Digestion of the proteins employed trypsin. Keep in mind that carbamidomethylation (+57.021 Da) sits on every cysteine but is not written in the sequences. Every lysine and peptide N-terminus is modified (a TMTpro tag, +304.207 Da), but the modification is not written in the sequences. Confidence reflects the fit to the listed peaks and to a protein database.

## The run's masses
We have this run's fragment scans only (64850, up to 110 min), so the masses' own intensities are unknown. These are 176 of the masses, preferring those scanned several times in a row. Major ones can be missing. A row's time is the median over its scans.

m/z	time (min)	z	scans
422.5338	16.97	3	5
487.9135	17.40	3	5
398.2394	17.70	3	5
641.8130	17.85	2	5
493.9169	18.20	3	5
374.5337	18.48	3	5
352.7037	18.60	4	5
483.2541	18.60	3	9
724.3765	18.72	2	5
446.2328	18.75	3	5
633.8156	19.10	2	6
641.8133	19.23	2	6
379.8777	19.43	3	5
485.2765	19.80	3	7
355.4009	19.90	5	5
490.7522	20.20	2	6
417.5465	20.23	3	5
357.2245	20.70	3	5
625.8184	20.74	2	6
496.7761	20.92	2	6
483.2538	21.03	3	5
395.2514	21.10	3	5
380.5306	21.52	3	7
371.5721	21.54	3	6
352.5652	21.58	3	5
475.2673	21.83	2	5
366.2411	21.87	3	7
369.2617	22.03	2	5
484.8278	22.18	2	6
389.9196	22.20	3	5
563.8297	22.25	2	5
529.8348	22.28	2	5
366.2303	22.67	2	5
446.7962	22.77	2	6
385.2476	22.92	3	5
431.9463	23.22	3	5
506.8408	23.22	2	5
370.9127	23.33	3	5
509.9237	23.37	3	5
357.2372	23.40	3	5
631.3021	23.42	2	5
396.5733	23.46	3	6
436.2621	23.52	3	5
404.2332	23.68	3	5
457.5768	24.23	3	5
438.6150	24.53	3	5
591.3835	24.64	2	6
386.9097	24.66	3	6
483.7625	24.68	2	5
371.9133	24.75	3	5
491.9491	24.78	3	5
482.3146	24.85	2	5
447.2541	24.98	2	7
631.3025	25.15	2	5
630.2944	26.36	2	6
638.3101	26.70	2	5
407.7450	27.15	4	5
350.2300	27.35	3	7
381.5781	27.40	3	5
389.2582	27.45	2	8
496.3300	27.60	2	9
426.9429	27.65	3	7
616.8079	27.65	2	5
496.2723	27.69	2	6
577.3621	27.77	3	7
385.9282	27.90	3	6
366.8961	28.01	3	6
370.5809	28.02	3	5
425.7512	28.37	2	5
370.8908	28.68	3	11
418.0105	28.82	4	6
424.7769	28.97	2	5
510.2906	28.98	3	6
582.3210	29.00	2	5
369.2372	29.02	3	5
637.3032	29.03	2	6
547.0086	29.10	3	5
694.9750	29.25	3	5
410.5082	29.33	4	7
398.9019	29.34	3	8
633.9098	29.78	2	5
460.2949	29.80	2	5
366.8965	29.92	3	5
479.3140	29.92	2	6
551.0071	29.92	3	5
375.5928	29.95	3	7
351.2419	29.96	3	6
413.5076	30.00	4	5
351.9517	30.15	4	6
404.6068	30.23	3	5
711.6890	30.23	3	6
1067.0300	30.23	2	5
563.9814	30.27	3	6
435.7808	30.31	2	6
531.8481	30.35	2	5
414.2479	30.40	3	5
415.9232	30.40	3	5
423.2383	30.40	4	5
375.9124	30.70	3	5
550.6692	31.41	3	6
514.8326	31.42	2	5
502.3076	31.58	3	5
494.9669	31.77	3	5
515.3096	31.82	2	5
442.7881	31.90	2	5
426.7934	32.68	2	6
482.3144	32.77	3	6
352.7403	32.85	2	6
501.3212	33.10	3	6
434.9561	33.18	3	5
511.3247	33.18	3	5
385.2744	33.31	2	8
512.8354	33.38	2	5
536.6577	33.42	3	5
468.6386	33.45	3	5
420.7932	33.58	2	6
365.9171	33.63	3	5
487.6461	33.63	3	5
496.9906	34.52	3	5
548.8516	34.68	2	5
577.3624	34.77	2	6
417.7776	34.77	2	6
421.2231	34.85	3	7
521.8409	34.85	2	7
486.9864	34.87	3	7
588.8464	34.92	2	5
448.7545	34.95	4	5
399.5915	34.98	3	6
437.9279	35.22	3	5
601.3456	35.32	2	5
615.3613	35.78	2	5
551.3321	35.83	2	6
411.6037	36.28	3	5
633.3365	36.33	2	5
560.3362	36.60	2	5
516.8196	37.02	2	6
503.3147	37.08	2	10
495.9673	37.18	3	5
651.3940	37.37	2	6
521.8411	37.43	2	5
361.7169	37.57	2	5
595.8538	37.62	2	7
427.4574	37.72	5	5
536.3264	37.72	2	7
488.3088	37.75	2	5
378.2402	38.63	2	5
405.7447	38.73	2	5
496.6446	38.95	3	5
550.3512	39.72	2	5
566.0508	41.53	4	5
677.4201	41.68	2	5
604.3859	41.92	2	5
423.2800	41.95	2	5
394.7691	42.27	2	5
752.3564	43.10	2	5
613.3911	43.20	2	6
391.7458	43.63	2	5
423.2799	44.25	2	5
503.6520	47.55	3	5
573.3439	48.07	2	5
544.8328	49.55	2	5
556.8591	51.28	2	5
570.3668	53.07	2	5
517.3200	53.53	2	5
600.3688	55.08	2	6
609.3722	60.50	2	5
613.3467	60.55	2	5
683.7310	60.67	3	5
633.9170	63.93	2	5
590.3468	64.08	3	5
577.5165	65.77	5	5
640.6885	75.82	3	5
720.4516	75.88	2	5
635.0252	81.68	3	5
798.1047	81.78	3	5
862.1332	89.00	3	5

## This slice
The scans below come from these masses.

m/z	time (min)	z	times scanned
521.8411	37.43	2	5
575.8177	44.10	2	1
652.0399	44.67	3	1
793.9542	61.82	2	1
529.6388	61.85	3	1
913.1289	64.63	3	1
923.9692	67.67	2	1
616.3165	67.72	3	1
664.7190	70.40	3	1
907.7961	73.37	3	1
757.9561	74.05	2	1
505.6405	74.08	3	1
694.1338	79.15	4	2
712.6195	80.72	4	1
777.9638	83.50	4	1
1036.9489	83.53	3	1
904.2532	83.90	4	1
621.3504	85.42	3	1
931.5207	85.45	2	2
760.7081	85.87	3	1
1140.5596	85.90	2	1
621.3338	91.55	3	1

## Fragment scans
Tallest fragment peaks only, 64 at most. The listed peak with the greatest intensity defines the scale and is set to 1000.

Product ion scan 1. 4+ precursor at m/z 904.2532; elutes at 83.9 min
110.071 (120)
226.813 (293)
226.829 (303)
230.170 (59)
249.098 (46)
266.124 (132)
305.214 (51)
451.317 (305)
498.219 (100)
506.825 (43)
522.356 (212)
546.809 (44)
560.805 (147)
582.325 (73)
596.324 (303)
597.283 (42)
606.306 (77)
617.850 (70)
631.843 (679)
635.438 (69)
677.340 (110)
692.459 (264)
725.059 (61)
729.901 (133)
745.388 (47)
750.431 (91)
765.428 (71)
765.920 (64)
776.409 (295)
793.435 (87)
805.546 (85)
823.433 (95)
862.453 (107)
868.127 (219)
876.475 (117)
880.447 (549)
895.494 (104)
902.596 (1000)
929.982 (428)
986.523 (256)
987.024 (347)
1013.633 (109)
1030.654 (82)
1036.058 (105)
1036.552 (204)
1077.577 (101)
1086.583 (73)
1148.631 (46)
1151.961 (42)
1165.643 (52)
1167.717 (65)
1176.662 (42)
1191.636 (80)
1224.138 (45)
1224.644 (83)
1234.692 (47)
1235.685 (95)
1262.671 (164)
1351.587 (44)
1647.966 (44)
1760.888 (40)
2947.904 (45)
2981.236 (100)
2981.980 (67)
Ranking:
* GRDVYPQAAPVADDVLVTFQHQPIGLAK 0.99
Labelled peaks:
110.071 (120) = Imm-H
226.813 (293) = ?
226.829 (303) = ?
230.170 (59) = ?
249.098 (46) = ?
266.124 (132) = int QH
305.214 (51) = tag ion
451.317 (305) = y1+
498.219 (100) = int PVADD
506.825 (43) = ?
522.356 (212) = y2+
546.809 (44) = ?
560.805 (147) = b7++
582.325 (73) = ?
596.324 (303) = b8++
597.283 (42) = int PVADDV
606.306 (77) = ?
617.850 (70) = ?
631.843 (679) = b9++
635.438 (69) = y3+
677.340 (110) = ?
692.459 (264) = y4+
725.059 (61) = ?
729.901 (133) = b11++
745.388 (47) = ?
750.431 (91) = ?
765.428 (71) = b12++
765.920 (64) = ?
776.409 (295) = ?
793.435 (87) = ?
805.546 (85) = y5+
823.433 (95) = ?
862.453 (107) = ?
868.127 (219) = ?
876.475 (117) = ?
880.447 (549) = b14++
895.494 (104) = b5+
902.596 (1000) = y6+
929.982 (428) = b15++
986.523 (256) = b16++
987.024 (347) = b16++ isotope
1013.633 (109) = y7-NH3+
1030.654 (82) = y7+
1036.058 (105) = b17++
1036.552 (204) = b17++ isotope
1077.577 (101) = b18-H2O++
1086.583 (73) = b18++
1148.631 (46) = ?
1151.961 (42) = ?
1165.643 (52) = ?
1167.717 (65) = y8+
1176.662 (42) = y19++
1191.636 (80) = b8+
1224.138 (45) = b20++
1224.644 (83) = b20++ isotope
1234.692 (47) = ?
1235.685 (95) = ?
1262.671 (164) = b9+
1351.587 (44) = ?
1647.966 (44) = ?
1760.888 (40) = ?
2947.904 (45) = ?
2981.236 (100) = ?
2981.980 (67) = ?

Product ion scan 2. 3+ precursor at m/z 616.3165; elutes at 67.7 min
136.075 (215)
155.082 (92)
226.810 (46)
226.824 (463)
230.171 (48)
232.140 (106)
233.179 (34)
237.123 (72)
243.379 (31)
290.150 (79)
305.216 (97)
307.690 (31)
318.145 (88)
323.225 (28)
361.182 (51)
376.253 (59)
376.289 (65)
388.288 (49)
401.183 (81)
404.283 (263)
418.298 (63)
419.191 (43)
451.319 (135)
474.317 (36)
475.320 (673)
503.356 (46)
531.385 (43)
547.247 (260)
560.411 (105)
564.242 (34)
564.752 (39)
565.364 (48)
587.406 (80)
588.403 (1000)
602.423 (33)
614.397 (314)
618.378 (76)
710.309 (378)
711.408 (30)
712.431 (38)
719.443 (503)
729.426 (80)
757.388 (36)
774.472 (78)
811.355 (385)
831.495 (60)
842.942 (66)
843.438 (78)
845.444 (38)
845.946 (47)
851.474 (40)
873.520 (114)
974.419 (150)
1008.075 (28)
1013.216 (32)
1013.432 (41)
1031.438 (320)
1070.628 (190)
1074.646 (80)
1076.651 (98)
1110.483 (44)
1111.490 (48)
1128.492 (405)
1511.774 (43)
Ranking:
* VAIMPGYTYGEEGR 0.99
Labelled peaks:
136.075 (215) = Imm-Y
155.082 (92) = int PG
226.810 (46) = ?
226.824 (463) = ?
230.171 (48) = ?
232.140 (106) = y2+
233.179 (34) = ?
237.123 (72) = ?
243.379 (31) = ?
290.150 (79) = ?
305.216 (97) = tag ion
307.690 (31) = ?
318.145 (88) = int PGY
323.225 (28) = ?
361.182 (51) = y3+
376.253 (59) = ?
376.289 (65) = a1+
388.288 (49) = ?
401.183 (81) = ?
404.283 (263) = b1+
418.298 (63) = ?
419.191 (43) = int PGYT
451.319 (135) = ?
474.317 (36) = ?
475.320 (673) = b2+
503.356 (46) = ?
531.385 (43) = ?
547.247 (260) = y5+
560.411 (105) = a3+
564.242 (34) = ?
564.752 (39) = y10++
565.364 (48) = ?
587.406 (80) = ?
588.403 (1000) = b3+
602.423 (33) = ?
614.397 (314) = ?
618.378 (76) = ?
710.309 (378) = y6+
711.408 (30) = ?
712.431 (38) = ?
719.443 (503) = b4+
729.426 (80) = ?
757.388 (36) = ?
774.472 (78) = ?
811.355 (385) = y7+
831.495 (60) = ?
842.942 (66) = ?
843.438 (78) = ?
845.444 (38) = ?
845.946 (47) = ?
851.474 (40) = ?
873.520 (114) = b6+
974.419 (150) = y8+
1008.075 (28) = ?
1013.216 (32) = ?
1013.432 (41) = y9-H2O+
1031.438 (320) = y9+
1070.628 (190) = ?
1074.646 (80) = ?
1076.651 (98) = ?
1110.483 (44) = y10-H2O+
1111.490 (48) = y10-H2O+ isotope
1128.492 (405) = y10+
1511.774 (43) = ?

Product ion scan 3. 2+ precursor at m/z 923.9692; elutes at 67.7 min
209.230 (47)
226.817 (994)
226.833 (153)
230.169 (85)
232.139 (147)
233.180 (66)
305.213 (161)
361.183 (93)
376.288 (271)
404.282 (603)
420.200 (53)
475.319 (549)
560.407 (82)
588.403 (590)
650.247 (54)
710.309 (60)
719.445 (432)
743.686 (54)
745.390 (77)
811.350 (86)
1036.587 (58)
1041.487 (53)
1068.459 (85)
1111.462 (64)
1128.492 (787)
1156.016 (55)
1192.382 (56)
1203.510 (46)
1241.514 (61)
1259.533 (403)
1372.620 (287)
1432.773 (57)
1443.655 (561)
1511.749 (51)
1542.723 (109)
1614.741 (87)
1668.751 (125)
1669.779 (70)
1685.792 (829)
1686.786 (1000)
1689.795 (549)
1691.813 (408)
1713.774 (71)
The same neutral mass as scan 2, at another charge and at about the same time. The peaks in common include that scan's b2+, b3+, b4+, y2+, y3+, y6+, y7+ and y10+.
Ranking:
* VAIMPGYTYGEEGR 0.99
Labelled peaks:
209.230 (47) = ?
226.817 (994) = ?
226.833 (153) = ?
230.169 (85) = ?
232.139 (147) = y2+
233.180 (66) = ?
305.213 (161) = tag ion
361.183 (93) = y3+
376.288 (271) = a1+
404.282 (603) = b1+
420.200 (53) = ?
475.319 (549) = b2+
560.407 (82) = a3+
588.403 (590) = b3+
650.247 (54) = ?
710.309 (60) = y6+
719.445 (432) = b4+
743.686 (54) = ?
745.390 (77) = ?
811.350 (86) = y7+
1036.587 (58) = b7+
1041.487 (53) = ?
1068.459 (85) = ?
1111.462 (64) = y10-NH3+
1128.492 (787) = y10+
1156.016 (55) = ?
1192.382 (56) = ?
1203.510 (46) = ?
1241.514 (61) = y11-H2O+
1259.533 (403) = y11+
1372.620 (287) = y12+
1432.773 (57) = ?
1443.655 (561) = y13+
1511.749 (51) = ?
1542.723 (109) = ?
1614.741 (87) = ?
1668.751 (125) = ?
1669.779 (70) = ?
1685.792 (829) = ?
1686.786 (1000) = ?
1689.795 (549) = ?
1691.813 (408) = ?
1713.774 (71) = ?

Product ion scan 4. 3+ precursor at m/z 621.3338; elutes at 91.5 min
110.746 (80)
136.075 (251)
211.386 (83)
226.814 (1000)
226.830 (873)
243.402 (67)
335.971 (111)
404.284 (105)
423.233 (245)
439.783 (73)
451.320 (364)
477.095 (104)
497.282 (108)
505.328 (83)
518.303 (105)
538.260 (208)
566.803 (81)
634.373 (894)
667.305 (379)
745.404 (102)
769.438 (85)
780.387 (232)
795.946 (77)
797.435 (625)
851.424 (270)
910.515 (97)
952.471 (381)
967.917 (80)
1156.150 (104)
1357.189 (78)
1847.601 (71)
Ranking:
* VTEYLTAIEDFTR 0.99
Labelled peaks:
110.746 (80) = ?
136.075 (251) = Imm-Y
211.386 (83) = ?
226.814 (1000) = ?
226.830 (873) = ?
243.402 (67) = ?
335.971 (111) = ?
404.284 (105) = b1+
423.233 (245) = y3+
439.783 (73) = ?
451.320 (364) = ?
477.095 (104) = ?
497.282 (108) = ?
505.328 (83) = b2+
518.303 (105) = ?
538.260 (208) = y4+
566.803 (81) = ?
634.373 (894) = b3+
667.305 (379) = y5+
745.404 (102) = ?
769.438 (85) = a4+
780.387 (232) = y6+
795.946 (77) = ?
797.435 (625) = b4+
851.424 (270) = y7+
910.515 (97) = b5+
952.471 (381) = y8+
967.917 (80) = ?
1156.150 (104) = ?
1357.189 (78) = ?
1847.601 (71) = ?

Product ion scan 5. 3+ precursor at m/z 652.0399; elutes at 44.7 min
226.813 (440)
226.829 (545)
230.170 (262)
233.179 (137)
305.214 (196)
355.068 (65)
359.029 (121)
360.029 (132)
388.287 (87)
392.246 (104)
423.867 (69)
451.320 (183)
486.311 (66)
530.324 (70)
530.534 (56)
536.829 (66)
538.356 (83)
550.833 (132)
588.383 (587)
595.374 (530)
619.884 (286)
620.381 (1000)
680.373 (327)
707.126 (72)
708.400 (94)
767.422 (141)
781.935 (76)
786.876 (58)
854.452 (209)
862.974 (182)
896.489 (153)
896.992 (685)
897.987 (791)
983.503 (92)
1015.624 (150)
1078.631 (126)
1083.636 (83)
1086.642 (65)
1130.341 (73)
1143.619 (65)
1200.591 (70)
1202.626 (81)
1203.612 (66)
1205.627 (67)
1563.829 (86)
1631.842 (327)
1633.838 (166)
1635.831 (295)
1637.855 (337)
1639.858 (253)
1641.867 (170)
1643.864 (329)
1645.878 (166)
Ranking:
* SFKESGDGSK 0.99
Labelled peaks:
226.813 (440) = ?
226.829 (545) = ?
230.170 (262) = ?
233.179 (137) = ?
305.214 (196) = tag ion
355.068 (65) = ?
359.029 (121) = ?
360.029 (132) = ?
388.287 (87) = ?
392.246 (104) = b1+
423.867 (69) = ?
451.320 (183) = y1+
486.311 (66) = b3++
530.324 (70) = ?
530.534 (56) = ?
536.829 (66) = ?
538.356 (83) = y2+
550.833 (132) = b4++
588.383 (587) = ?
595.374 (530) = y3+
619.884 (286) = ?
620.381 (1000) = ?
680.373 (327) = b7++
707.126 (72) = ?
708.400 (94) = y8++
767.422 (141) = y5+
781.935 (76) = y9++
786.876 (58) = ?
854.452 (209) = y6+
862.974 (182) = ?
896.489 (153) = ?
896.992 (685) = ?
897.987 (791) = ?
983.503 (92) = y7+
1015.624 (150) = ?
1078.631 (126) = ?
1083.636 (83) = b4-NH3+
1086.642 (65) = ?
1130.341 (73) = ?
1143.619 (65) = ?
1200.591 (70) = ?
1202.626 (81) = ?
1203.612 (66) = ?
1205.627 (67) = ?
1563.829 (86) = ?
1631.842 (327) = ?
1633.838 (166) = ?
1635.831 (295) = ?
1637.855 (337) = ?
1639.858 (253) = ?
1641.867 (170) = ?
1643.864 (329) = ?
1645.878 (166) = ?

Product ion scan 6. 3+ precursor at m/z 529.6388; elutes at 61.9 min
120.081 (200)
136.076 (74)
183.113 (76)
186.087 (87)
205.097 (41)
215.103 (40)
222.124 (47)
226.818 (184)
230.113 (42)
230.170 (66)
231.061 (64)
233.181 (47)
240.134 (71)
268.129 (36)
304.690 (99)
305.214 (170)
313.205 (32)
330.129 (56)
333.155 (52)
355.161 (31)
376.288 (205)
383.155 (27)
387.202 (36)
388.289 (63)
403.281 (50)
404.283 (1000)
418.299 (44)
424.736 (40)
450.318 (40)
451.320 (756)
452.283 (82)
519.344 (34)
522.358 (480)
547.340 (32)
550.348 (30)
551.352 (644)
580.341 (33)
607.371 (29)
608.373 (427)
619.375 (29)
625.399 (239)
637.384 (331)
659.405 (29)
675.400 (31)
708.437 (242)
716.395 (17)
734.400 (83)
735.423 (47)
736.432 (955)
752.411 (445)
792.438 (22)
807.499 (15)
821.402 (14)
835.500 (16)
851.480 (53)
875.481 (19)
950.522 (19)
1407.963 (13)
Ranking:
* VFGQVDDAK 0.99
Labelled peaks:
120.081 (200) = Imm-F
136.076 (74) = ?
183.113 (76) = ?
186.087 (87) = int GQ
205.097 (41) = int FG
215.103 (40) = int VD
222.124 (47) = ?
226.818 (184) = ?
230.113 (42) = ?
230.170 (66) = ?
231.061 (64) = int DD
233.181 (47) = ?
240.134 (71) = ?
268.129 (36) = ?
304.690 (99) = ?
305.214 (170) = tag ion
313.205 (32) = ?
330.129 (56) = int VDD
333.155 (52) = int FGQ
355.161 (31) = ?
376.288 (205) = a1+
383.155 (27) = ?
387.202 (36) = ?
388.289 (63) = ?
403.281 (50) = ?
404.283 (1000) = b1+
418.299 (44) = ?
424.736 (40) = ?
450.318 (40) = ?
451.320 (756) = y1+
452.283 (82) = ?
519.344 (34) = ?
522.358 (480) = y2+
547.340 (32) = ?
550.348 (30) = ?
551.352 (644) = b2+
580.341 (33) = ?
607.371 (29) = ?
608.373 (427) = b3+
619.375 (29) = y3-H2O+
625.399 (239) = ?
637.384 (331) = y3+
659.405 (29) = ?
675.400 (31) = ?
708.437 (242) = a4+
716.395 (17) = ?
734.400 (83) = y4-H2O+
735.423 (47) = ?
736.432 (955) = b4+
752.411 (445) = y4+
792.438 (22) = ?
807.499 (15) = ?
821.402 (14) = ?
835.500 (16) = b5+
851.480 (53) = y5+
875.481 (19) = ?
950.522 (19) = b6+
1407.963 (13) = ?

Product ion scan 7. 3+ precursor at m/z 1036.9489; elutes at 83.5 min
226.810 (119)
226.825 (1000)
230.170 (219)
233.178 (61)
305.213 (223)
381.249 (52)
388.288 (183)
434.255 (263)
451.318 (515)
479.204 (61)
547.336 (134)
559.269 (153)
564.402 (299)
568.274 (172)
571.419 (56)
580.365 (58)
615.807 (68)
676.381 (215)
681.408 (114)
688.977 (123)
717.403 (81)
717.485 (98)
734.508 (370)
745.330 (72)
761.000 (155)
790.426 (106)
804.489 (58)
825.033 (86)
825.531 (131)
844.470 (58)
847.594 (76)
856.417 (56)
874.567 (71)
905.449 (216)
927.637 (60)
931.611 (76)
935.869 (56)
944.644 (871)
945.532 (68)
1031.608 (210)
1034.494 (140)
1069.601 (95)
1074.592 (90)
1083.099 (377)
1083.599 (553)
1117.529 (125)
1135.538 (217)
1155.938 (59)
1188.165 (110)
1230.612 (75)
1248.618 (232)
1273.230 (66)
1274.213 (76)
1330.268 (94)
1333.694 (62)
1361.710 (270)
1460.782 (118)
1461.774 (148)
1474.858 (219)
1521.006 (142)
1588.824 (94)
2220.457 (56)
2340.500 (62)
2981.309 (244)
Ranking:
* ELENDETLLVQSGKPIGILK 0.99
Labelled peaks:
226.810 (119) = ?
226.825 (1000) = ?
230.170 (219) = ?
233.178 (61) = ?
305.213 (223) = tag ion
381.249 (52) = int PIGI
388.288 (183) = ?
434.255 (263) = b1+
451.318 (515) = y1+
479.204 (61) = ?
547.336 (134) = b2+
559.269 (153) = ?
564.402 (299) = y2+
568.274 (172) = ?
571.419 (56) = ?
580.365 (58) = ?
615.807 (68) = ?
676.381 (215) = b3+
681.408 (114) = ?
688.977 (123) = y7++
717.403 (81) = ?
717.485 (98) = y8++
734.508 (370) = y4+
745.330 (72) = ?
761.000 (155) = y9++
790.426 (106) = b4+
804.489 (58) = ?
825.033 (86) = y10++
825.531 (131) = y10++ isotope
844.470 (58) = ?
847.594 (76) = y5+
856.417 (56) = ?
874.567 (71) = y11++
905.449 (216) = b5+
927.637 (60) = ?
931.611 (76) = ?
935.869 (56) = ?
944.644 (871) = y6+
945.532 (68) = ?
1031.608 (210) = ?
1034.494 (140) = b6+
1069.601 (95) = ?
1074.592 (90) = b14-NH3++
1083.099 (377) = b14++
1083.599 (553) = b14++ isotope
1117.529 (125) = b7-H2O+
1135.538 (217) = b7+
1155.938 (59) = ?
1188.165 (110) = b16++
1230.612 (75) = b8-H2O+
1248.618 (232) = b8+
1273.230 (66) = b18++
1274.213 (76) = ?
1330.268 (94) = ?
1333.694 (62) = ?
1361.710 (270) = b9+
1460.782 (118) = b10+
1461.774 (148) = b10+ isotope
1474.858 (219) = ?
1521.006 (142) = y9+
1588.824 (94) = b11+
2220.457 (56) = ?
2340.500 (62) = ?
2981.309 (244) = ?

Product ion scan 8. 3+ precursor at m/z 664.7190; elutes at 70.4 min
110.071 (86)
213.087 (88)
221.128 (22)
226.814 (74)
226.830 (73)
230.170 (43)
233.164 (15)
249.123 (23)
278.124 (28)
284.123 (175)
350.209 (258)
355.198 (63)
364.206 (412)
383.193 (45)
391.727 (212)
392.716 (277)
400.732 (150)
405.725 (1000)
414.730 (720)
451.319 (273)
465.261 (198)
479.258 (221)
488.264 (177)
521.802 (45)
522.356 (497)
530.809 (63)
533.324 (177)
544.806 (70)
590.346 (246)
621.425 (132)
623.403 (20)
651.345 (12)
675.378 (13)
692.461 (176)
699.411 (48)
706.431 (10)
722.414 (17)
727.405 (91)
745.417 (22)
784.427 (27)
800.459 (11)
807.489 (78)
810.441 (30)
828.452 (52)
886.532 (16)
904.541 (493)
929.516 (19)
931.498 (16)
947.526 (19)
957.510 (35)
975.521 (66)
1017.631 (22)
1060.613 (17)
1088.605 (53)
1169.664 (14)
Ranking:
* LDGHTFIPDAVAK 0.99
Labelled peaks:
110.071 (86) = Imm-H
213.087 (88) = int PD
221.128 (22) = int TF-CO
226.814 (74) = ?
226.830 (73) = ?
230.170 (43) = ?
233.164 (15) = ?
249.123 (23) = int TF
278.124 (28) = ?
284.123 (175) = int PDA
350.209 (258) = ?
355.198 (63) = b4-H2O++
364.206 (412) = b4++
383.193 (45) = int PDAV
391.727 (212) = ?
392.716 (277) = ?
400.732 (150) = ?
405.725 (1000) = b5-H2O++
414.730 (720) = b5++
451.319 (273) = y1+
465.261 (198) = ?
479.258 (221) = b6-H2O++
488.264 (177) = b6++
521.802 (45) = ?
522.356 (497) = y2+
530.809 (63) = ?
533.324 (177) = b2+
544.806 (70) = b7++
590.346 (246) = b3+
621.425 (132) = y3+
623.403 (20) = ?
651.345 (12) = ?
675.378 (13) = ?
692.461 (176) = y4+
699.411 (48) = a4+
706.431 (10) = ?
722.414 (17) = ?
727.405 (91) = b4+
745.417 (22) = ?
784.427 (27) = ?
800.459 (11) = a5+
807.489 (78) = y5+
810.441 (30) = b5-H2O+
828.452 (52) = b5+
886.532 (16) = y6-H2O+
904.541 (493) = y6+
929.516 (19) = ?
931.498 (16) = ?
947.526 (19) = a6+
957.510 (35) = b6-H2O+
975.521 (66) = b6+
1017.631 (22) = y7+
1060.613 (17) = a7+
1088.605 (53) = b7+
1169.664 (14) = ?

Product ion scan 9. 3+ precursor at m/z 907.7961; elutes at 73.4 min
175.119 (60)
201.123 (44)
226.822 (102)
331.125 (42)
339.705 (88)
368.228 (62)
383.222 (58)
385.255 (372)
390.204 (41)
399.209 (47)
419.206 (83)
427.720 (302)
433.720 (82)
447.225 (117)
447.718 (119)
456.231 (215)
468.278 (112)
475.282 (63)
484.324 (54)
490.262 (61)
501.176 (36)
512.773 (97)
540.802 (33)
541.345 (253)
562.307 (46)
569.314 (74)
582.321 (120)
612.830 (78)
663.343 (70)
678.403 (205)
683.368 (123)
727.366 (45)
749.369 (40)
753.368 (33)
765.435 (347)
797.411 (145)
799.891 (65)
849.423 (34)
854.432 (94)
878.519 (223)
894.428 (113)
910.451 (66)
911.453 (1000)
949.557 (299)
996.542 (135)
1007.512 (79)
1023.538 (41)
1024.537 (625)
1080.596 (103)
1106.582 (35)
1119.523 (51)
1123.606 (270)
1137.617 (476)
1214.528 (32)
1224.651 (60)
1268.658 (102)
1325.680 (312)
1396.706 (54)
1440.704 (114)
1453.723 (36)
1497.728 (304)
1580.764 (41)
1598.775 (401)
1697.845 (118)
Ranking:
* YNTNGGIVTGDGMGMALSHGVPLR 0.99
Labelled peaks:
175.119 (60) = y1+
201.123 (44) = int VT
226.822 (102) = ?
331.125 (42) = int TGDG
339.705 (88) = y6++
368.228 (62) = y3-NH3+
383.222 (58) = y7++
385.255 (372) = y3+
390.204 (41) = ?
399.209 (47) = ?
419.206 (83) = ?
427.720 (302) = ?
433.720 (82) = ?
447.225 (117) = ?
447.718 (119) = ?
456.231 (215) = ?
468.278 (112) = b1+
475.282 (63) = y9++
484.324 (54) = y4+
490.262 (61) = ?
501.176 (36) = ?
512.773 (97) = ?
540.802 (33) = y10++
541.345 (253) = y5+
562.307 (46) = ?
569.314 (74) = y11++
582.321 (120) = b2+
612.830 (78) = ?
663.343 (70) = y13++
678.403 (205) = y6+
683.368 (123) = b3+
727.366 (45) = ?
749.369 (40) = y15++
753.368 (33) = ?
765.435 (347) = y7+
797.411 (145) = b4+
799.891 (65) = y16++
849.423 (34) = y17++
854.432 (94) = b5+
878.519 (223) = y8+
894.428 (113) = b6-NH3+
910.451 (66) = ?
911.453 (1000) = b6+
949.557 (299) = y9+
996.542 (135) = a7+
1007.512 (79) = b7-NH3+
1023.538 (41) = ?
1024.537 (625) = b7+
1080.596 (103) = y10+
1106.582 (35) = b8-NH3+
1119.523 (51) = b20++
1123.606 (270) = b8+
1137.617 (476) = y11+
1214.528 (32) = ?
1224.651 (60) = b9+
1268.658 (102) = y12+
1325.680 (312) = y13+
1396.706 (54) = b11+
1440.704 (114) = y14+
1453.723 (36) = b12+
1497.728 (304) = y15+
1580.764 (41) = y16-H2O+
1598.775 (401) = y16+
1697.845 (118) = y17+

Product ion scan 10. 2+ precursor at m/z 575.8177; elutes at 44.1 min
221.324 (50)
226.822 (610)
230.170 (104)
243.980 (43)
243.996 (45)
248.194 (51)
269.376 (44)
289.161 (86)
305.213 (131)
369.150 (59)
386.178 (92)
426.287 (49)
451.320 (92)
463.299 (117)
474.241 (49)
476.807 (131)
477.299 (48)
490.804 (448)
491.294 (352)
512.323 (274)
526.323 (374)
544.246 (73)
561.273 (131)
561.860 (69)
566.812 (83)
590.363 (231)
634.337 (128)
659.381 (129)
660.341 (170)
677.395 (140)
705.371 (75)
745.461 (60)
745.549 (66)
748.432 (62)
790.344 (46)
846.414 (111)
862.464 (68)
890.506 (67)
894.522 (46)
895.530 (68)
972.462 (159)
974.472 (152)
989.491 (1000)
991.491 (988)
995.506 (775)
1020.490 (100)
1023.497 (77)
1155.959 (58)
Ranking:
* WVSANNR 0.99
Labelled peaks:
221.324 (50) = ?
226.822 (610) = ?
230.170 (104) = ?
243.980 (43) = ?
243.996 (45) = ?
248.194 (51) = ?
269.376 (44) = ?
289.161 (86) = y2+
305.213 (131) = tag ion
369.150 (59) = ?
386.178 (92) = y3-NH3+
426.287 (49) = ?
451.320 (92) = ?
463.299 (117) = a1+
474.241 (49) = y4+
476.807 (131) = ?
477.299 (48) = ?
490.804 (448) = ?
491.294 (352) = b1+
512.323 (274) = ?
526.323 (374) = ?
544.246 (73) = y5-NH3+
561.273 (131) = y5+
561.860 (69) = ?
566.812 (83) = prec-H2O++
590.363 (231) = b2+
634.337 (128) = ?
659.381 (129) = b3-H2O+
660.341 (170) = y6+
677.395 (140) = b3+
705.371 (75) = ?
745.461 (60) = ?
745.549 (66) = ?
748.432 (62) = b4+
790.344 (46) = ?
846.414 (111) = ?
862.464 (68) = b5+
890.506 (67) = ?
894.522 (46) = ?
895.530 (68) = ?
972.462 (159) = ?
974.472 (152) = ?
989.491 (1000) = ?
991.491 (988) = ?
995.506 (775) = ?
1020.490 (100) = ?
1023.497 (77) = ?
1155.959 (58) = ?

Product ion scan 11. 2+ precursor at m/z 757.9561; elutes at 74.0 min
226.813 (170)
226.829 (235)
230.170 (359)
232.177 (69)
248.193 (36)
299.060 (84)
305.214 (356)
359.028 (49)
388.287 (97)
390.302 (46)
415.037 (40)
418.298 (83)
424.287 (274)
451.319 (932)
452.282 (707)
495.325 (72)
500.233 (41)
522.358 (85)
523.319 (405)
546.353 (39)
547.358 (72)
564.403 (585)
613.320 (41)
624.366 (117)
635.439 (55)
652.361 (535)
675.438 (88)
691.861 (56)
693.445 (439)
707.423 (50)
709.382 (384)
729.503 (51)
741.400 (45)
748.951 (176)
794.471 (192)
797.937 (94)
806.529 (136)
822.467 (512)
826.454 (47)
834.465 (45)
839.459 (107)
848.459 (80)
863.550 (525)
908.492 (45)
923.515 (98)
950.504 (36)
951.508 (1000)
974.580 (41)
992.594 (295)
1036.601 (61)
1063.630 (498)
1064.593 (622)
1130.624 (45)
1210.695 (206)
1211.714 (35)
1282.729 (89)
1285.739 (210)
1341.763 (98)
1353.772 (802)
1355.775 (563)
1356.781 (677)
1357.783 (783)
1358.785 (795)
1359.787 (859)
Ranking:
* FAEGLEIK 0.99
Labelled peaks:
226.813 (170) = ?
226.829 (235) = ?
230.170 (359) = ?
232.177 (69) = ?
248.193 (36) = ?
299.060 (84) = ?
305.214 (356) = tag ion
359.028 (49) = ?
388.287 (97) = ?
390.302 (46) = ?
415.037 (40) = ?
418.298 (83) = ?
424.287 (274) = a1+
451.319 (932) = y1+
452.282 (707) = b1+
495.325 (72) = a2+
500.233 (41) = ?
522.358 (85) = ?
523.319 (405) = b2+
546.353 (39) = ?
547.358 (72) = ?
564.403 (585) = y2+
613.320 (41) = ?
624.366 (117) = a3+
635.439 (55) = ?
652.361 (535) = b3+
675.438 (88) = y3-H2O+
691.861 (56) = ?
693.445 (439) = y3+
707.423 (50) = ?
709.382 (384) = b4+
729.503 (51) = ?
741.400 (45) = ?
748.951 (176) = prec-H2O++
794.471 (192) = a5+
797.937 (94) = ?
806.529 (136) = y4+
822.467 (512) = b5+
826.454 (47) = ?
834.465 (45) = ?
839.459 (107) = ?
848.459 (80) = ?
863.550 (525) = y5+
908.492 (45) = ?
923.515 (98) = a6+
950.504 (36) = ?
951.508 (1000) = b6+
974.580 (41) = y6-H2O+
992.594 (295) = y6+
1036.601 (61) = a7+
1063.630 (498) = y7+
1064.593 (622) = b7+
1130.624 (45) = ?
1210.695 (206) = ?
1211.714 (35) = ?
1282.729 (89) = ?
1285.739 (210) = ?
1341.763 (98) = ?
1353.772 (802) = ?
1355.775 (563) = ?
1356.781 (677) = ?
1357.783 (783) = ?
1358.785 (795) = ?
1359.787 (859) = ?

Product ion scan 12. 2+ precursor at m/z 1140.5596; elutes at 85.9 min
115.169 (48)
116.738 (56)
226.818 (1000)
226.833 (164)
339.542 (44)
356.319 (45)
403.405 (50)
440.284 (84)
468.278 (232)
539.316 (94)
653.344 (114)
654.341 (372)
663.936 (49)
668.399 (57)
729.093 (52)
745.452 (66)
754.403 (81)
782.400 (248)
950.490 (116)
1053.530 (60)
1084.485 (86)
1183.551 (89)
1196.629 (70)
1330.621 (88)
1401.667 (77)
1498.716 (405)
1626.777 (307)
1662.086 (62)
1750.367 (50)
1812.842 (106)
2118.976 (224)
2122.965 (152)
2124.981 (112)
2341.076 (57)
Ranking:
* YADQPAFVNMGEVMTFR 0.98
Labelled peaks:
115.169 (48) = ?
116.738 (56) = ?
226.818 (1000) = ?
226.833 (164) = ?
339.542 (44) = ?
356.319 (45) = ?
403.405 (50) = ?
440.284 (84) = a1+
468.278 (232) = b1+
539.316 (94) = b2+
653.344 (114) = y5+
654.341 (372) = b3+
663.936 (49) = ?
668.399 (57) = ?
729.093 (52) = ?
745.452 (66) = ?
754.403 (81) = a4+
782.400 (248) = b4+
950.490 (116) = b6+
1053.530 (60) = ?
1084.485 (86) = y9+
1183.551 (89) = y10+
1196.629 (70) = b8+
1330.621 (88) = y11+
1401.667 (77) = y12+
1498.716 (405) = ?
1626.777 (307) = y14+
1662.086 (62) = ?
1750.367 (50) = ?
1812.842 (106) = y16+
2118.976 (224) = ?
2122.965 (152) = ?
2124.981 (112) = ?
2341.076 (57) = ?

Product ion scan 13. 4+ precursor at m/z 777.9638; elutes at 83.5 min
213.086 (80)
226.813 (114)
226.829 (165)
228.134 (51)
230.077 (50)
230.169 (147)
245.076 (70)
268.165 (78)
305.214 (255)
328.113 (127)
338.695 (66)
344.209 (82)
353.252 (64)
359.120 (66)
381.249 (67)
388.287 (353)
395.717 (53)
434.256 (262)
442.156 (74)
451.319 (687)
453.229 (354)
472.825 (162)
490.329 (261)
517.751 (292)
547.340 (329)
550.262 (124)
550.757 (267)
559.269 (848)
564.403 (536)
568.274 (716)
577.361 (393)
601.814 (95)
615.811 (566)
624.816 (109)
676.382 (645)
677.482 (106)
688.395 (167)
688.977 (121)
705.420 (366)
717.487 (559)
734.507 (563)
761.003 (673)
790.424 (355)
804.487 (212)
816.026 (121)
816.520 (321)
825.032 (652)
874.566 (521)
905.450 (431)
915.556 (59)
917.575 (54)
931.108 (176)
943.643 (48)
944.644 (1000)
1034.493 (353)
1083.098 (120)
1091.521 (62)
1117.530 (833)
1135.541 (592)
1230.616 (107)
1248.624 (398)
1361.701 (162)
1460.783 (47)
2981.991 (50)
Same neutral mass as scan 7, at another charge and at about the same time. Shared peaks include that scan's y2+, y4+, y6+, y7++, y8++, y9++, y10++ and y11++.
Ranking:
* ELENDETLLVQSGKPIGILK 0.99
Labelled peaks:
213.086 (80) = ?
226.813 (114) = ?
226.829 (165) = ?
228.134 (51) = int VQ
230.077 (50) = int ND
230.169 (147) = ?
245.076 (70) = int DE
268.165 (78) = int PIG
305.214 (255) = tag ion
328.113 (127) = ?
338.695 (66) = ?
344.209 (82) = ?
353.252 (64) = ?
359.120 (66) = int END
381.249 (67) = int PIGI
388.287 (353) = ?
395.717 (53) = ?
434.256 (262) = b1+
442.156 (74) = ?
451.319 (687) = y1+
453.229 (354) = ?
472.825 (162) = y6++
490.329 (261) = int GK
517.751 (292) = ?
547.340 (329) = b2+
550.262 (124) = ?
550.757 (267) = ?
559.269 (848) = ?
564.403 (536) = y2+
568.274 (716) = ?
577.361 (393) = int SGK
601.814 (95) = ?
615.811 (566) = ?
624.816 (109) = ?
676.382 (645) = b3+
677.482 (106) = y3+
688.395 (167) = ?
688.977 (121) = y7++
705.420 (366) = int QSGK
717.487 (559) = y8++
734.507 (563) = y4+
761.003 (673) = y9++
790.424 (355) = b4+
804.487 (212) = ?
816.026 (121) = y10-H2O++
816.520 (321) = y10-NH3++
825.032 (652) = y10++
874.566 (521) = y11++
905.450 (431) = b5+
915.556 (59) = ?
917.575 (54) = ?
931.108 (176) = y12++
943.643 (48) = ?
944.644 (1000) = y6+
1034.493 (353) = b6+
1083.098 (120) = b14++
1091.521 (62) = ?
1117.530 (833) = b7-H2O+
1135.541 (592) = b7+
1230.616 (107) = b8-H2O+
1248.624 (398) = b8+
1361.701 (162) = b9+
1460.783 (47) = b10+
2981.991 (50) = ?

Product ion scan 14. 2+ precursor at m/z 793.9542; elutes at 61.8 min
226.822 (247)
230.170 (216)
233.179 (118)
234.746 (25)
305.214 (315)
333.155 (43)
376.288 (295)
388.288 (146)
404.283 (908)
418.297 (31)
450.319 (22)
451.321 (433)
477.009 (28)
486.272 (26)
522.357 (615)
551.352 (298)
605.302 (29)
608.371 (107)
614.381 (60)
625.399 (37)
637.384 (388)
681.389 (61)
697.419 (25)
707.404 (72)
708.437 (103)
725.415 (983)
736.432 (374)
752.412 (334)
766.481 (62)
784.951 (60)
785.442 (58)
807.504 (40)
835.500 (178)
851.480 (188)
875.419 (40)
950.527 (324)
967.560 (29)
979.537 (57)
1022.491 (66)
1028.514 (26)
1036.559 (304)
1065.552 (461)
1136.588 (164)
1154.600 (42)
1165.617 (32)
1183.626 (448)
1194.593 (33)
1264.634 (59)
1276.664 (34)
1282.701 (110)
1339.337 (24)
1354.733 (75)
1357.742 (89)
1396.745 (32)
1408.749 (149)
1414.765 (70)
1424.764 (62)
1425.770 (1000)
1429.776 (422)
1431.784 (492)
Same neutral mass as scan 6, in a different charge state and at about the same time. Shared peaks include scan 6's b4+, b5+, b6+, y1+, y2+, y3+, y4+ and y5+.
Ranking:
* VFGQVDDAK 0.99
Labelled peaks:
226.822 (247) = ?
230.170 (216) = ?
233.179 (118) = ?
234.746 (25) = ?
305.214 (315) = tag ion
333.155 (43) = int FGQ
376.288 (295) = a1+
388.288 (146) = ?
404.283 (908) = b1+
418.297 (31) = ?
450.319 (22) = ?
451.321 (433) = y1+
477.009 (28) = ?
486.272 (26) = ?
522.357 (615) = y2+
551.352 (298) = b2+
605.302 (29) = ?
608.371 (107) = b3+
614.381 (60) = ?
625.399 (37) = ?
637.384 (388) = y3+
681.389 (61) = ?
697.419 (25) = ?
707.404 (72) = ?
708.437 (103) = a4+
725.415 (983) = ?
736.432 (374) = b4+
752.412 (334) = y4+
766.481 (62) = ?
784.951 (60) = prec-H2O++
785.442 (58) = prec-NH3++
807.504 (40) = a5+
835.500 (178) = b5+
851.480 (188) = y5+
875.419 (40) = ?
950.527 (324) = b6+
967.560 (29) = ?
979.537 (57) = y6+
1022.491 (66) = ?
1028.514 (26) = ?
1036.559 (304) = y7+
1065.552 (461) = b7+
1136.588 (164) = b8+
1154.600 (42) = ?
1165.617 (32) = y8-H2O+
1183.626 (448) = y8+
1194.593 (33) = ?
1264.634 (59) = ?
1276.664 (34) = ?
1282.701 (110) = ?
1339.337 (24) = ?
1354.733 (75) = ?
1357.742 (89) = ?
1396.745 (32) = ?
1408.749 (149) = ?
1414.765 (70) = ?
1424.764 (62) = ?
1425.770 (1000) = ?
1429.776 (422) = ?
1431.784 (492) = ?

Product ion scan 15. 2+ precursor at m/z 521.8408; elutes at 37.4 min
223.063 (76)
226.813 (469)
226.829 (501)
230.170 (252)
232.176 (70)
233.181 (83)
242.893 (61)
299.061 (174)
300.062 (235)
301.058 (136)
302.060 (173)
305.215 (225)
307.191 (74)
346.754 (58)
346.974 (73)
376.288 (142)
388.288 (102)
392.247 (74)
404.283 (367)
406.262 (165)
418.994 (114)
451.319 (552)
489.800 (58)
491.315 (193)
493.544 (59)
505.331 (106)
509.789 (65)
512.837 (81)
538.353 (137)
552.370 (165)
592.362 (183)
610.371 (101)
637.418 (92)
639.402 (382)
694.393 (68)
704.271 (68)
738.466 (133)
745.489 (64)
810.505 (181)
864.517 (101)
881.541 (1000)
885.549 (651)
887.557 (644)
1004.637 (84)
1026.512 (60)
Ranking: unknown

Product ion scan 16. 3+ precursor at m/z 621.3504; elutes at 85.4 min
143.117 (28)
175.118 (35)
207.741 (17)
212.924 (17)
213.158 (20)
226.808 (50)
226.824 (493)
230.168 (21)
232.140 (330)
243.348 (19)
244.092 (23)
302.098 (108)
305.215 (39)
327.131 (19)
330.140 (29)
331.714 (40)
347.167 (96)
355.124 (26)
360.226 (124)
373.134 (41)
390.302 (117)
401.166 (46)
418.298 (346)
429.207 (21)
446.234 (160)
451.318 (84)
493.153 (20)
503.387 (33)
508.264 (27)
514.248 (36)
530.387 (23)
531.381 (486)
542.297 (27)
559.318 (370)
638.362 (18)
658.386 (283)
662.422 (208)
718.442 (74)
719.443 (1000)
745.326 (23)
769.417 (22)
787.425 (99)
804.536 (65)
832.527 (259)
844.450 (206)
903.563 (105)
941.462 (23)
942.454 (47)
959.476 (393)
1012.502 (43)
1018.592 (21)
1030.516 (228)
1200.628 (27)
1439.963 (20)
Ranking:
* LIMGLADGEVLVDGR 0.99
Labelled peaks:
143.117 (28) = ?
175.118 (35) = y1+
207.741 (17) = ?
212.924 (17) = ?
213.158 (20) = int VL
226.808 (50) = ?
226.824 (493) = ?
230.168 (21) = ?
232.140 (330) = y2+
243.348 (19) = ?
244.092 (23) = int ADG
302.098 (108) = int DGE
305.215 (39) = tag ion
327.131 (19) = ?
330.140 (29) = y3-NH3+
331.714 (40) = ?
347.167 (96) = y3+
355.124 (26) = ?
360.226 (124) = ?
373.134 (41) = int ADGE
390.302 (117) = a1+
401.166 (46) = int DGEV
418.298 (346) = b1+
429.207 (21) = y4-NH3+
446.234 (160) = y4+
451.318 (84) = ?
493.153 (20) = ?
503.387 (33) = a2+
508.264 (27) = ?
514.248 (36) = ?
530.387 (23) = ?
531.381 (486) = b2+
542.297 (27) = y5-NH3+
559.318 (370) = y5+
638.362 (18) = ?
658.386 (283) = y6+
662.422 (208) = b3+
718.442 (74) = ?
719.443 (1000) = b4+
745.326 (23) = ?
769.417 (22) = y7-H2O+
787.425 (99) = y7+
804.536 (65) = a5+
832.527 (259) = b5+
844.450 (206) = y8+
903.563 (105) = b6+
941.462 (23) = y9-H2O+
942.454 (47) = y9-NH3+
959.476 (393) = y9+
1012.502 (43) = y10-H2O+
1018.592 (21) = b7+
1030.516 (228) = y10+
1200.628 (27) = y12+
1439.963 (20) = ?

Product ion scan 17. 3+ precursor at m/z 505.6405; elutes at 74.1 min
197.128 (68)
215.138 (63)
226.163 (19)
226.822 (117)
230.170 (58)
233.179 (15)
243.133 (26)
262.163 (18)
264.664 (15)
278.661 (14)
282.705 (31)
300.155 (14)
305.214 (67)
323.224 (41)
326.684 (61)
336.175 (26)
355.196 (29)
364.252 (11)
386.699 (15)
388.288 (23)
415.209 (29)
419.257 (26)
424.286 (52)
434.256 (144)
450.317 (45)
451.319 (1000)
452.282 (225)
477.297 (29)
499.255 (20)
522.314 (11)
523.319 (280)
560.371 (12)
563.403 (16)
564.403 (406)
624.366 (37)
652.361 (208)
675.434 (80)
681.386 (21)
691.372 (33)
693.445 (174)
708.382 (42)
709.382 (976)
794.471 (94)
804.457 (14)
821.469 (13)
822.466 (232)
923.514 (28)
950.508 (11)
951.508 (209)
The same neutral mass as scan 11, in a different charge state and at about the same time. Recurring here: that scan's b2+, b3+, b4+, b5+, b6+, y1+, y2+ and y3+.
Ranking:
* FAEGLEIK 0.99
Labelled peaks:
197.128 (68) = ?
215.138 (63) = int LE-CO
226.163 (19) = y1++
226.822 (117) = ?
230.170 (58) = ?
233.179 (15) = ?
243.133 (26) = int LE
262.163 (18) = ?
264.664 (15) = ?
278.661 (14) = ?
282.705 (31) = y2++
300.155 (14) = int EGL
305.214 (67) = tag ion
323.224 (41) = ?
326.684 (61) = ?
336.175 (26) = ?
355.196 (29) = ?
364.252 (11) = ?
386.699 (15) = ?
388.288 (23) = ?
415.209 (29) = ?
419.257 (26) = ?
424.286 (52) = a1+
434.256 (144) = ?
450.317 (45) = ?
451.319 (1000) = y1+
452.282 (225) = b1+
477.297 (29) = ?
499.255 (20) = ?
522.314 (11) = ?
523.319 (280) = b2+
560.371 (12) = ?
563.403 (16) = ?
564.403 (406) = y2+
624.366 (37) = a3+
652.361 (208) = b3+
675.434 (80) = y3-H2O+
681.386 (21) = a4+
691.372 (33) = b4-H2O+
693.445 (174) = y3+
708.382 (42) = ?
709.382 (976) = b4+
794.471 (94) = a5+
804.457 (14) = b5-H2O+
821.469 (13) = ?
822.466 (232) = b5+
923.514 (28) = a6+
950.508 (11) = ?
951.508 (209) = b6+

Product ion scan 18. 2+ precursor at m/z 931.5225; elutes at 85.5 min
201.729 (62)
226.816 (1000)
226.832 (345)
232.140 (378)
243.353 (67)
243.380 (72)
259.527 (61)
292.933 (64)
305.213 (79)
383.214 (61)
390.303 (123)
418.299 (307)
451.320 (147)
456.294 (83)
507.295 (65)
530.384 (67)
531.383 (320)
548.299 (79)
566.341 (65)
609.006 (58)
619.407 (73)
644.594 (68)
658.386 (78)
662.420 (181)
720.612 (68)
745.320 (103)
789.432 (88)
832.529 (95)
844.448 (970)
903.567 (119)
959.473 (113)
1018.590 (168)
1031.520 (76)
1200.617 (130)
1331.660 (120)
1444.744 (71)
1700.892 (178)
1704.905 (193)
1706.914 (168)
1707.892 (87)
The same neutral mass as scan 16, in a different charge state and at about the same time. The peaks in common include scan 16's b5+, b6+, b7+, y2+, y6+, y8+, y9+ and y12+.
Ranking:
* LIMGLADGEVLVDGR 0.99
Labelled peaks:
201.729 (62) = ?
226.816 (1000) = ?
226.832 (345) = ?
232.140 (378) = y2+
243.353 (67) = ?
243.380 (72) = ?
259.527 (61) = ?
292.933 (64) = ?
305.213 (79) = tag ion
383.214 (61) = ?
390.303 (123) = a1+
418.299 (307) = b1+
451.320 (147) = ?
456.294 (83) = ?
507.295 (65) = ?
530.384 (67) = ?
531.383 (320) = b2+
548.299 (79) = ?
566.341 (65) = ?
609.006 (58) = ?
619.407 (73) = ?
644.594 (68) = ?
658.386 (78) = y6+
662.420 (181) = b3+
720.612 (68) = ?
745.320 (103) = ?
789.432 (88) = ?
832.529 (95) = b5+
844.448 (970) = y8+
903.567 (119) = b6+
959.473 (113) = y9+
1018.590 (168) = b7+
1031.520 (76) = ?
1200.617 (130) = y12+
1331.660 (120) = y13+
1444.744 (71) = y14+
1700.892 (178) = ?
1704.905 (193) = ?
1706.914 (168) = ?
1707.892 (87) = ?

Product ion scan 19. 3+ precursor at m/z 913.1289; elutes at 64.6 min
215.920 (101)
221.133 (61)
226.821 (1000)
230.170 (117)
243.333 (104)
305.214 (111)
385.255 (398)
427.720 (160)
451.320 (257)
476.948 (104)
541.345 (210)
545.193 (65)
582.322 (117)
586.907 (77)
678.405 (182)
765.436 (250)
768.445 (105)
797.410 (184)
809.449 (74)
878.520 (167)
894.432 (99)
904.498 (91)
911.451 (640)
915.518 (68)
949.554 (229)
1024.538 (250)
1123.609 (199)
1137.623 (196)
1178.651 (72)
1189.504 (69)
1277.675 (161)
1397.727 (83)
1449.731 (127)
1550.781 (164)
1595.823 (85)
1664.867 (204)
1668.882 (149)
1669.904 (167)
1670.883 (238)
Against scan 9, the neutral mass is about 16.00 Da heavier. The peaks in common include that scan's b8+, y3+, y5+, y6+, y7+, y8+, y9+ and y11+.
Ranking:
* YNTNGGIVTGDGM(ox)GMALSHGVPLR 0.95
Labelled peaks:
215.920 (101) = ?
221.133 (61) = ?
226.821 (1000) = ?
230.170 (117) = ?
243.333 (104) = ?
305.214 (111) = tag ion
385.255 (398) = y3+
427.720 (160) = ?
451.320 (257) = ?
476.948 (104) = ?
541.345 (210) = y5+
545.193 (65) = ?
582.322 (117) = b2+
586.907 (77) = ?
678.405 (182) = y6+
765.436 (250) = y7+
768.445 (105) = ?
797.410 (184) = b4+
809.449 (74) = ?
878.520 (167) = y8+
894.432 (99) = b6-NH3+
904.498 (91) = ?
911.451 (640) = b6+
915.518 (68) = ?
949.554 (229) = y9+
1024.538 (250) = b7+
1123.609 (199) = b8+
1137.623 (196) = y11+
1178.651 (72) = ?
1189.504 (69) = ?
1277.675 (161) = y13-CH4SO+
1397.727 (83) = ?
1449.731 (127) = y15-CH4SO+
1550.781 (164) = y16-CH4SO+
1595.823 (85) = ?
1664.867 (204) = ?
1668.882 (149) = ?
1669.904 (167) = ?
1670.883 (238) = ?

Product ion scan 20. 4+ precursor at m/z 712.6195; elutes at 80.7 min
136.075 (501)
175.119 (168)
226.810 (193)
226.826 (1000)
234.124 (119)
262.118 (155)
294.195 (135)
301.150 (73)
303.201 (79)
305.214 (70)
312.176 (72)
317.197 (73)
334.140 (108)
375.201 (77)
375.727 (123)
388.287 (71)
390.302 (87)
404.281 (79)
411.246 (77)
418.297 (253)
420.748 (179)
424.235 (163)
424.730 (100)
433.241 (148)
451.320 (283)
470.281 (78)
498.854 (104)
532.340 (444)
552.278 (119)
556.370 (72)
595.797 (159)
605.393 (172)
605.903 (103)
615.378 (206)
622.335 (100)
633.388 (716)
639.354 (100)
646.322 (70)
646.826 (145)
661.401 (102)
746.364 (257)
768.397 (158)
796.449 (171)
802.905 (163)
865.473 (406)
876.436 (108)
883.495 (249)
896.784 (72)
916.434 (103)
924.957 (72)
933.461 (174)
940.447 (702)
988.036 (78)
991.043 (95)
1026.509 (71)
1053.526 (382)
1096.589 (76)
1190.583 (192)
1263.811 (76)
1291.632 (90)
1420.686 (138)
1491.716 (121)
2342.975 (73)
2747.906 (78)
Ranking:
* LNTYSVNFLAETHLGDEVEVHR 0.99
Labelled peaks:
136.075 (501) = Imm-Y
175.119 (168) = y1+
226.810 (193) = ?
226.826 (1000) = ?
234.124 (119) = int NF-CO
262.118 (155) = int NF
294.195 (135) = ?
301.150 (73) = int SVN
303.201 (79) = ?
305.214 (70) = tag ion
312.176 (72) = y2+
317.197 (73) = ?
334.140 (108) = ?
375.201 (77) = int NFL
375.727 (123) = ?
388.287 (71) = ?
390.302 (87) = a1+
404.281 (79) = ?
411.246 (77) = y3+
418.297 (253) = b1+
420.748 (179) = ?
424.235 (163) = ?
424.730 (100) = ?
433.241 (148) = ?
451.320 (283) = ?
470.281 (78) = ?
498.854 (104) = ?
532.340 (444) = b2+
552.278 (119) = ?
556.370 (72) = ?
595.797 (159) = y10++
605.393 (172) = a3+
605.903 (103) = ?
615.378 (206) = b3-H2O+
622.335 (100) = y5-NH3+
633.388 (716) = b3+
639.354 (100) = y5+
646.322 (70) = y11++
646.826 (145) = ?
661.401 (102) = ?
746.364 (257) = y13++
768.397 (158) = y6+
796.449 (171) = b4+
802.905 (163) = y14++
865.473 (406) = b5-H2O+
876.436 (108) = y15++
883.495 (249) = b5+
896.784 (72) = ?
916.434 (103) = ?
924.957 (72) = y16-NH3++
933.461 (174) = y16++
940.447 (702) = y8+
988.036 (78) = ?
991.043 (95) = ?
1026.509 (71) = y18++
1053.526 (382) = y9+
1096.589 (76) = b7+
1190.583 (192) = y10+
1263.811 (76) = ?
1291.632 (90) = y11+
1420.686 (138) = y12+
1491.716 (121) = y13+
2342.975 (73) = ?
2747.906 (78) = ?

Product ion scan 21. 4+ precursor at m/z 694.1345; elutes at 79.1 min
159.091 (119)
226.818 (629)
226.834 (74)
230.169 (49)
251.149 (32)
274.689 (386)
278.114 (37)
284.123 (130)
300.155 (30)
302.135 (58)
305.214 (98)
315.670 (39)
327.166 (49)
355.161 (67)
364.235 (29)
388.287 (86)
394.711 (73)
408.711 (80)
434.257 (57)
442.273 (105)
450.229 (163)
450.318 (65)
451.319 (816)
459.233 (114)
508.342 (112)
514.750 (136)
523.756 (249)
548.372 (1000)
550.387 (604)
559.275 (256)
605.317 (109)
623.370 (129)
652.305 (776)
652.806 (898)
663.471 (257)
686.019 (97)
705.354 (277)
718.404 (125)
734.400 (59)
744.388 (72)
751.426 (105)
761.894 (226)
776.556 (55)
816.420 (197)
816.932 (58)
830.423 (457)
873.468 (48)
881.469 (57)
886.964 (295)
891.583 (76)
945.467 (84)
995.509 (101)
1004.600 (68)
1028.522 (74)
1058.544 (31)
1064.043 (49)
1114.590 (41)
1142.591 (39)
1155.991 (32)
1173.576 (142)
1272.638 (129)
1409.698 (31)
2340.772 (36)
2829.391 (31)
Ranking:
* EYFSNIDVHIHLPEGAVPK 0.99
Labelled peaks:
159.091 (119) = ?
226.818 (629) = ?
226.834 (74) = ?
230.169 (49) = ?
251.149 (32) = ?
274.689 (386) = y2++
278.114 (37) = ?
284.123 (130) = int PEG
300.155 (30) = ?
302.135 (58) = ?
305.214 (98) = tag ion
315.670 (39) = ?
327.166 (49) = ?
355.161 (67) = int PEGA
364.235 (29) = int IHL
388.287 (86) = ?
394.711 (73) = ?
408.711 (80) = ?
434.257 (57) = b1+
442.273 (105) = ?
450.229 (163) = ?
450.318 (65) = ?
451.319 (816) = y1+
459.233 (114) = ?
508.342 (112) = ?
514.750 (136) = ?
523.756 (249) = ?
548.372 (1000) = y2+
550.387 (604) = ?
559.275 (256) = ?
605.317 (109) = ?
623.370 (129) = ?
652.305 (776) = ?
652.806 (898) = ?
663.471 (257) = ?
686.019 (97) = b15+++
705.354 (277) = b9++
718.404 (125) = ?
734.400 (59) = ?
744.388 (72) = b3+
751.426 (105) = ?
761.894 (226) = b10++
776.556 (55) = ?
816.420 (197) = ?
816.932 (58) = ?
830.423 (457) = b11++
873.468 (48) = ?
881.469 (57) = ?
886.964 (295) = b12++
891.583 (76) = ?
945.467 (84) = b5+
995.509 (101) = ?
1004.600 (68) = ?
1028.522 (74) = b15++
1058.544 (31) = b6+
1064.043 (49) = b16++
1114.590 (41) = ?
1142.591 (39) = ?
1155.991 (32) = ?
1173.576 (142) = b7+
1272.638 (129) = b8+
1409.698 (31) = b9+
2340.772 (36) = ?
2829.391 (31) = ?
Likely interfering peptide: NGELYNFWQDGK, 3+, precursor 693.70. Ions: 508.34: y2+, 605.32: b3+, 623.37: y3+, 718.40: b4+, 751.43: y4+, 881.47: b5+, 995.51: b6+

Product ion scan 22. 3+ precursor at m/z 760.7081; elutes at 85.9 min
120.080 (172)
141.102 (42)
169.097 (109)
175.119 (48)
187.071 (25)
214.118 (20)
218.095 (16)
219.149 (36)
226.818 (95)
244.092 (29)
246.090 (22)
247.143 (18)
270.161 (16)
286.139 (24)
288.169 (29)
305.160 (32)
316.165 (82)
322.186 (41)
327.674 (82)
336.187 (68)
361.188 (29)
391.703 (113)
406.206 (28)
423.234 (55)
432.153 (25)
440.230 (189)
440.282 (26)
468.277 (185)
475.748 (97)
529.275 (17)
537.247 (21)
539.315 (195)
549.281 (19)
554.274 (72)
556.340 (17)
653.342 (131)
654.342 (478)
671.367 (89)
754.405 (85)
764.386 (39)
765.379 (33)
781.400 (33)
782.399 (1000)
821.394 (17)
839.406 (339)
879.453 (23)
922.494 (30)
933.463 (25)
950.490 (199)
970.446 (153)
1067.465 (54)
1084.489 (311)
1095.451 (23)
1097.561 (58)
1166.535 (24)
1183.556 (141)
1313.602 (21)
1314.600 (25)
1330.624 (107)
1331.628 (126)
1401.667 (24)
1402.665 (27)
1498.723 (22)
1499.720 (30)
Same neutral mass as scan 12, in a different charge state and at about the same time. Recurring here: that scan's b3+, b4+, b6+, y5+, y9+, y10+, y11+ and y12+.
Ranking:
* YADQPAFVNMGEVMTFR 0.99
Labelled peaks:
120.080 (172) = Imm-F
141.102 (42) = int PA-CO
169.097 (109) = int PA
175.119 (48) = y1+
187.071 (25) = int AD
214.118 (20) = int VN
218.095 (16) = int NM-CO
219.149 (36) = int FV-CO
226.818 (95) = ?
244.092 (29) = int DQ
246.090 (22) = int NM
247.143 (18) = int FV
270.161 (16) = ?
286.139 (24) = int GEV
288.169 (29) = ?
305.160 (32) = y2-NH3+
316.165 (82) = int PAF
322.186 (41) = y2+
327.674 (82) = ?
336.187 (68) = ?
361.188 (29) = int FVN
391.703 (113) = ?
406.206 (28) = y3-NH3+
423.234 (55) = y3+
432.153 (25) = int NMGE
440.230 (189) = ?
440.282 (26) = a1+
468.277 (185) = b1+
475.748 (97) = ?
529.275 (17) = int PAFVN
537.247 (21) = y4-NH3+
539.315 (195) = b2+
549.281 (19) = ?
554.274 (72) = y4+
556.340 (17) = ?
653.342 (131) = y5+
654.342 (478) = b3+
671.367 (89) = ?
754.405 (85) = a4+
764.386 (39) = b4-H2O+
765.379 (33) = b4-NH3+
781.400 (33) = ?
782.399 (1000) = b4+
821.394 (17) = y7-H2O+
839.406 (339) = y7+
879.453 (23) = b5+
922.494 (30) = a6+
933.463 (25) = b6-NH3+
950.490 (199) = b6+
970.446 (153) = y8+
1067.465 (54) = y9-NH3+
1084.489 (311) = y9+
1095.451 (23) = ?
1097.561 (58) = b7+
1166.535 (24) = y10-NH3+
1183.556 (141) = y10+
1313.602 (21) = y11-NH3+
1314.600 (25) = y11-NH3+ isotope
1330.624 (107) = y11+
1331.628 (126) = y11+ isotope
1401.667 (24) = y12+
1402.665 (27) = y12+ isotope
1498.723 (22) = b11+
1499.720 (30) = b11+ isotope

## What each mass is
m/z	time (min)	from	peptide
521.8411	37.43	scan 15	unlabelled
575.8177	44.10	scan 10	WVSANNR
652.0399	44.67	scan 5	SFKESGDGSK
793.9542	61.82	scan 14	VFGQVDDAK
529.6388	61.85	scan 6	VFGQVDDAK
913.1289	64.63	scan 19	YNTNGGIVTGDGM(ox)GMALSHGVPLR
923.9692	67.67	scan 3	VAIMPGYTYGEEGR
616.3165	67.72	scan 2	VAIMPGYTYGEEGR
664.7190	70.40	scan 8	LDGHTFIPDAVAK
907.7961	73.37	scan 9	YNTNGGIVTGDGMGMALSHGVPLR
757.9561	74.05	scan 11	FAEGLEIK
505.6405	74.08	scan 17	FAEGLEIK
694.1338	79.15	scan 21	EYFSNIDVHIHLPEGAVPK
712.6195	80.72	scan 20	LNTYSVNFLAETHLGDEVEVHR
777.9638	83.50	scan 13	ELENDETLLVQSGKPIGILK
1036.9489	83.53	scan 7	ELENDETLLVQSGKPIGILK
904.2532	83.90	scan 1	GRDVYPQAAPVADDVLVTFQHQPIGLAK
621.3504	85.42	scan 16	LIMGLADGEVLVDGR
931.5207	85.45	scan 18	LIMGLADGEVLVDGR
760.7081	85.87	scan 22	YADQPAFVNMGEVMTFR
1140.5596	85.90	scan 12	YADQPAFVNMGEVMTFR
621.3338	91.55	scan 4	VTEYLTAIEDFTR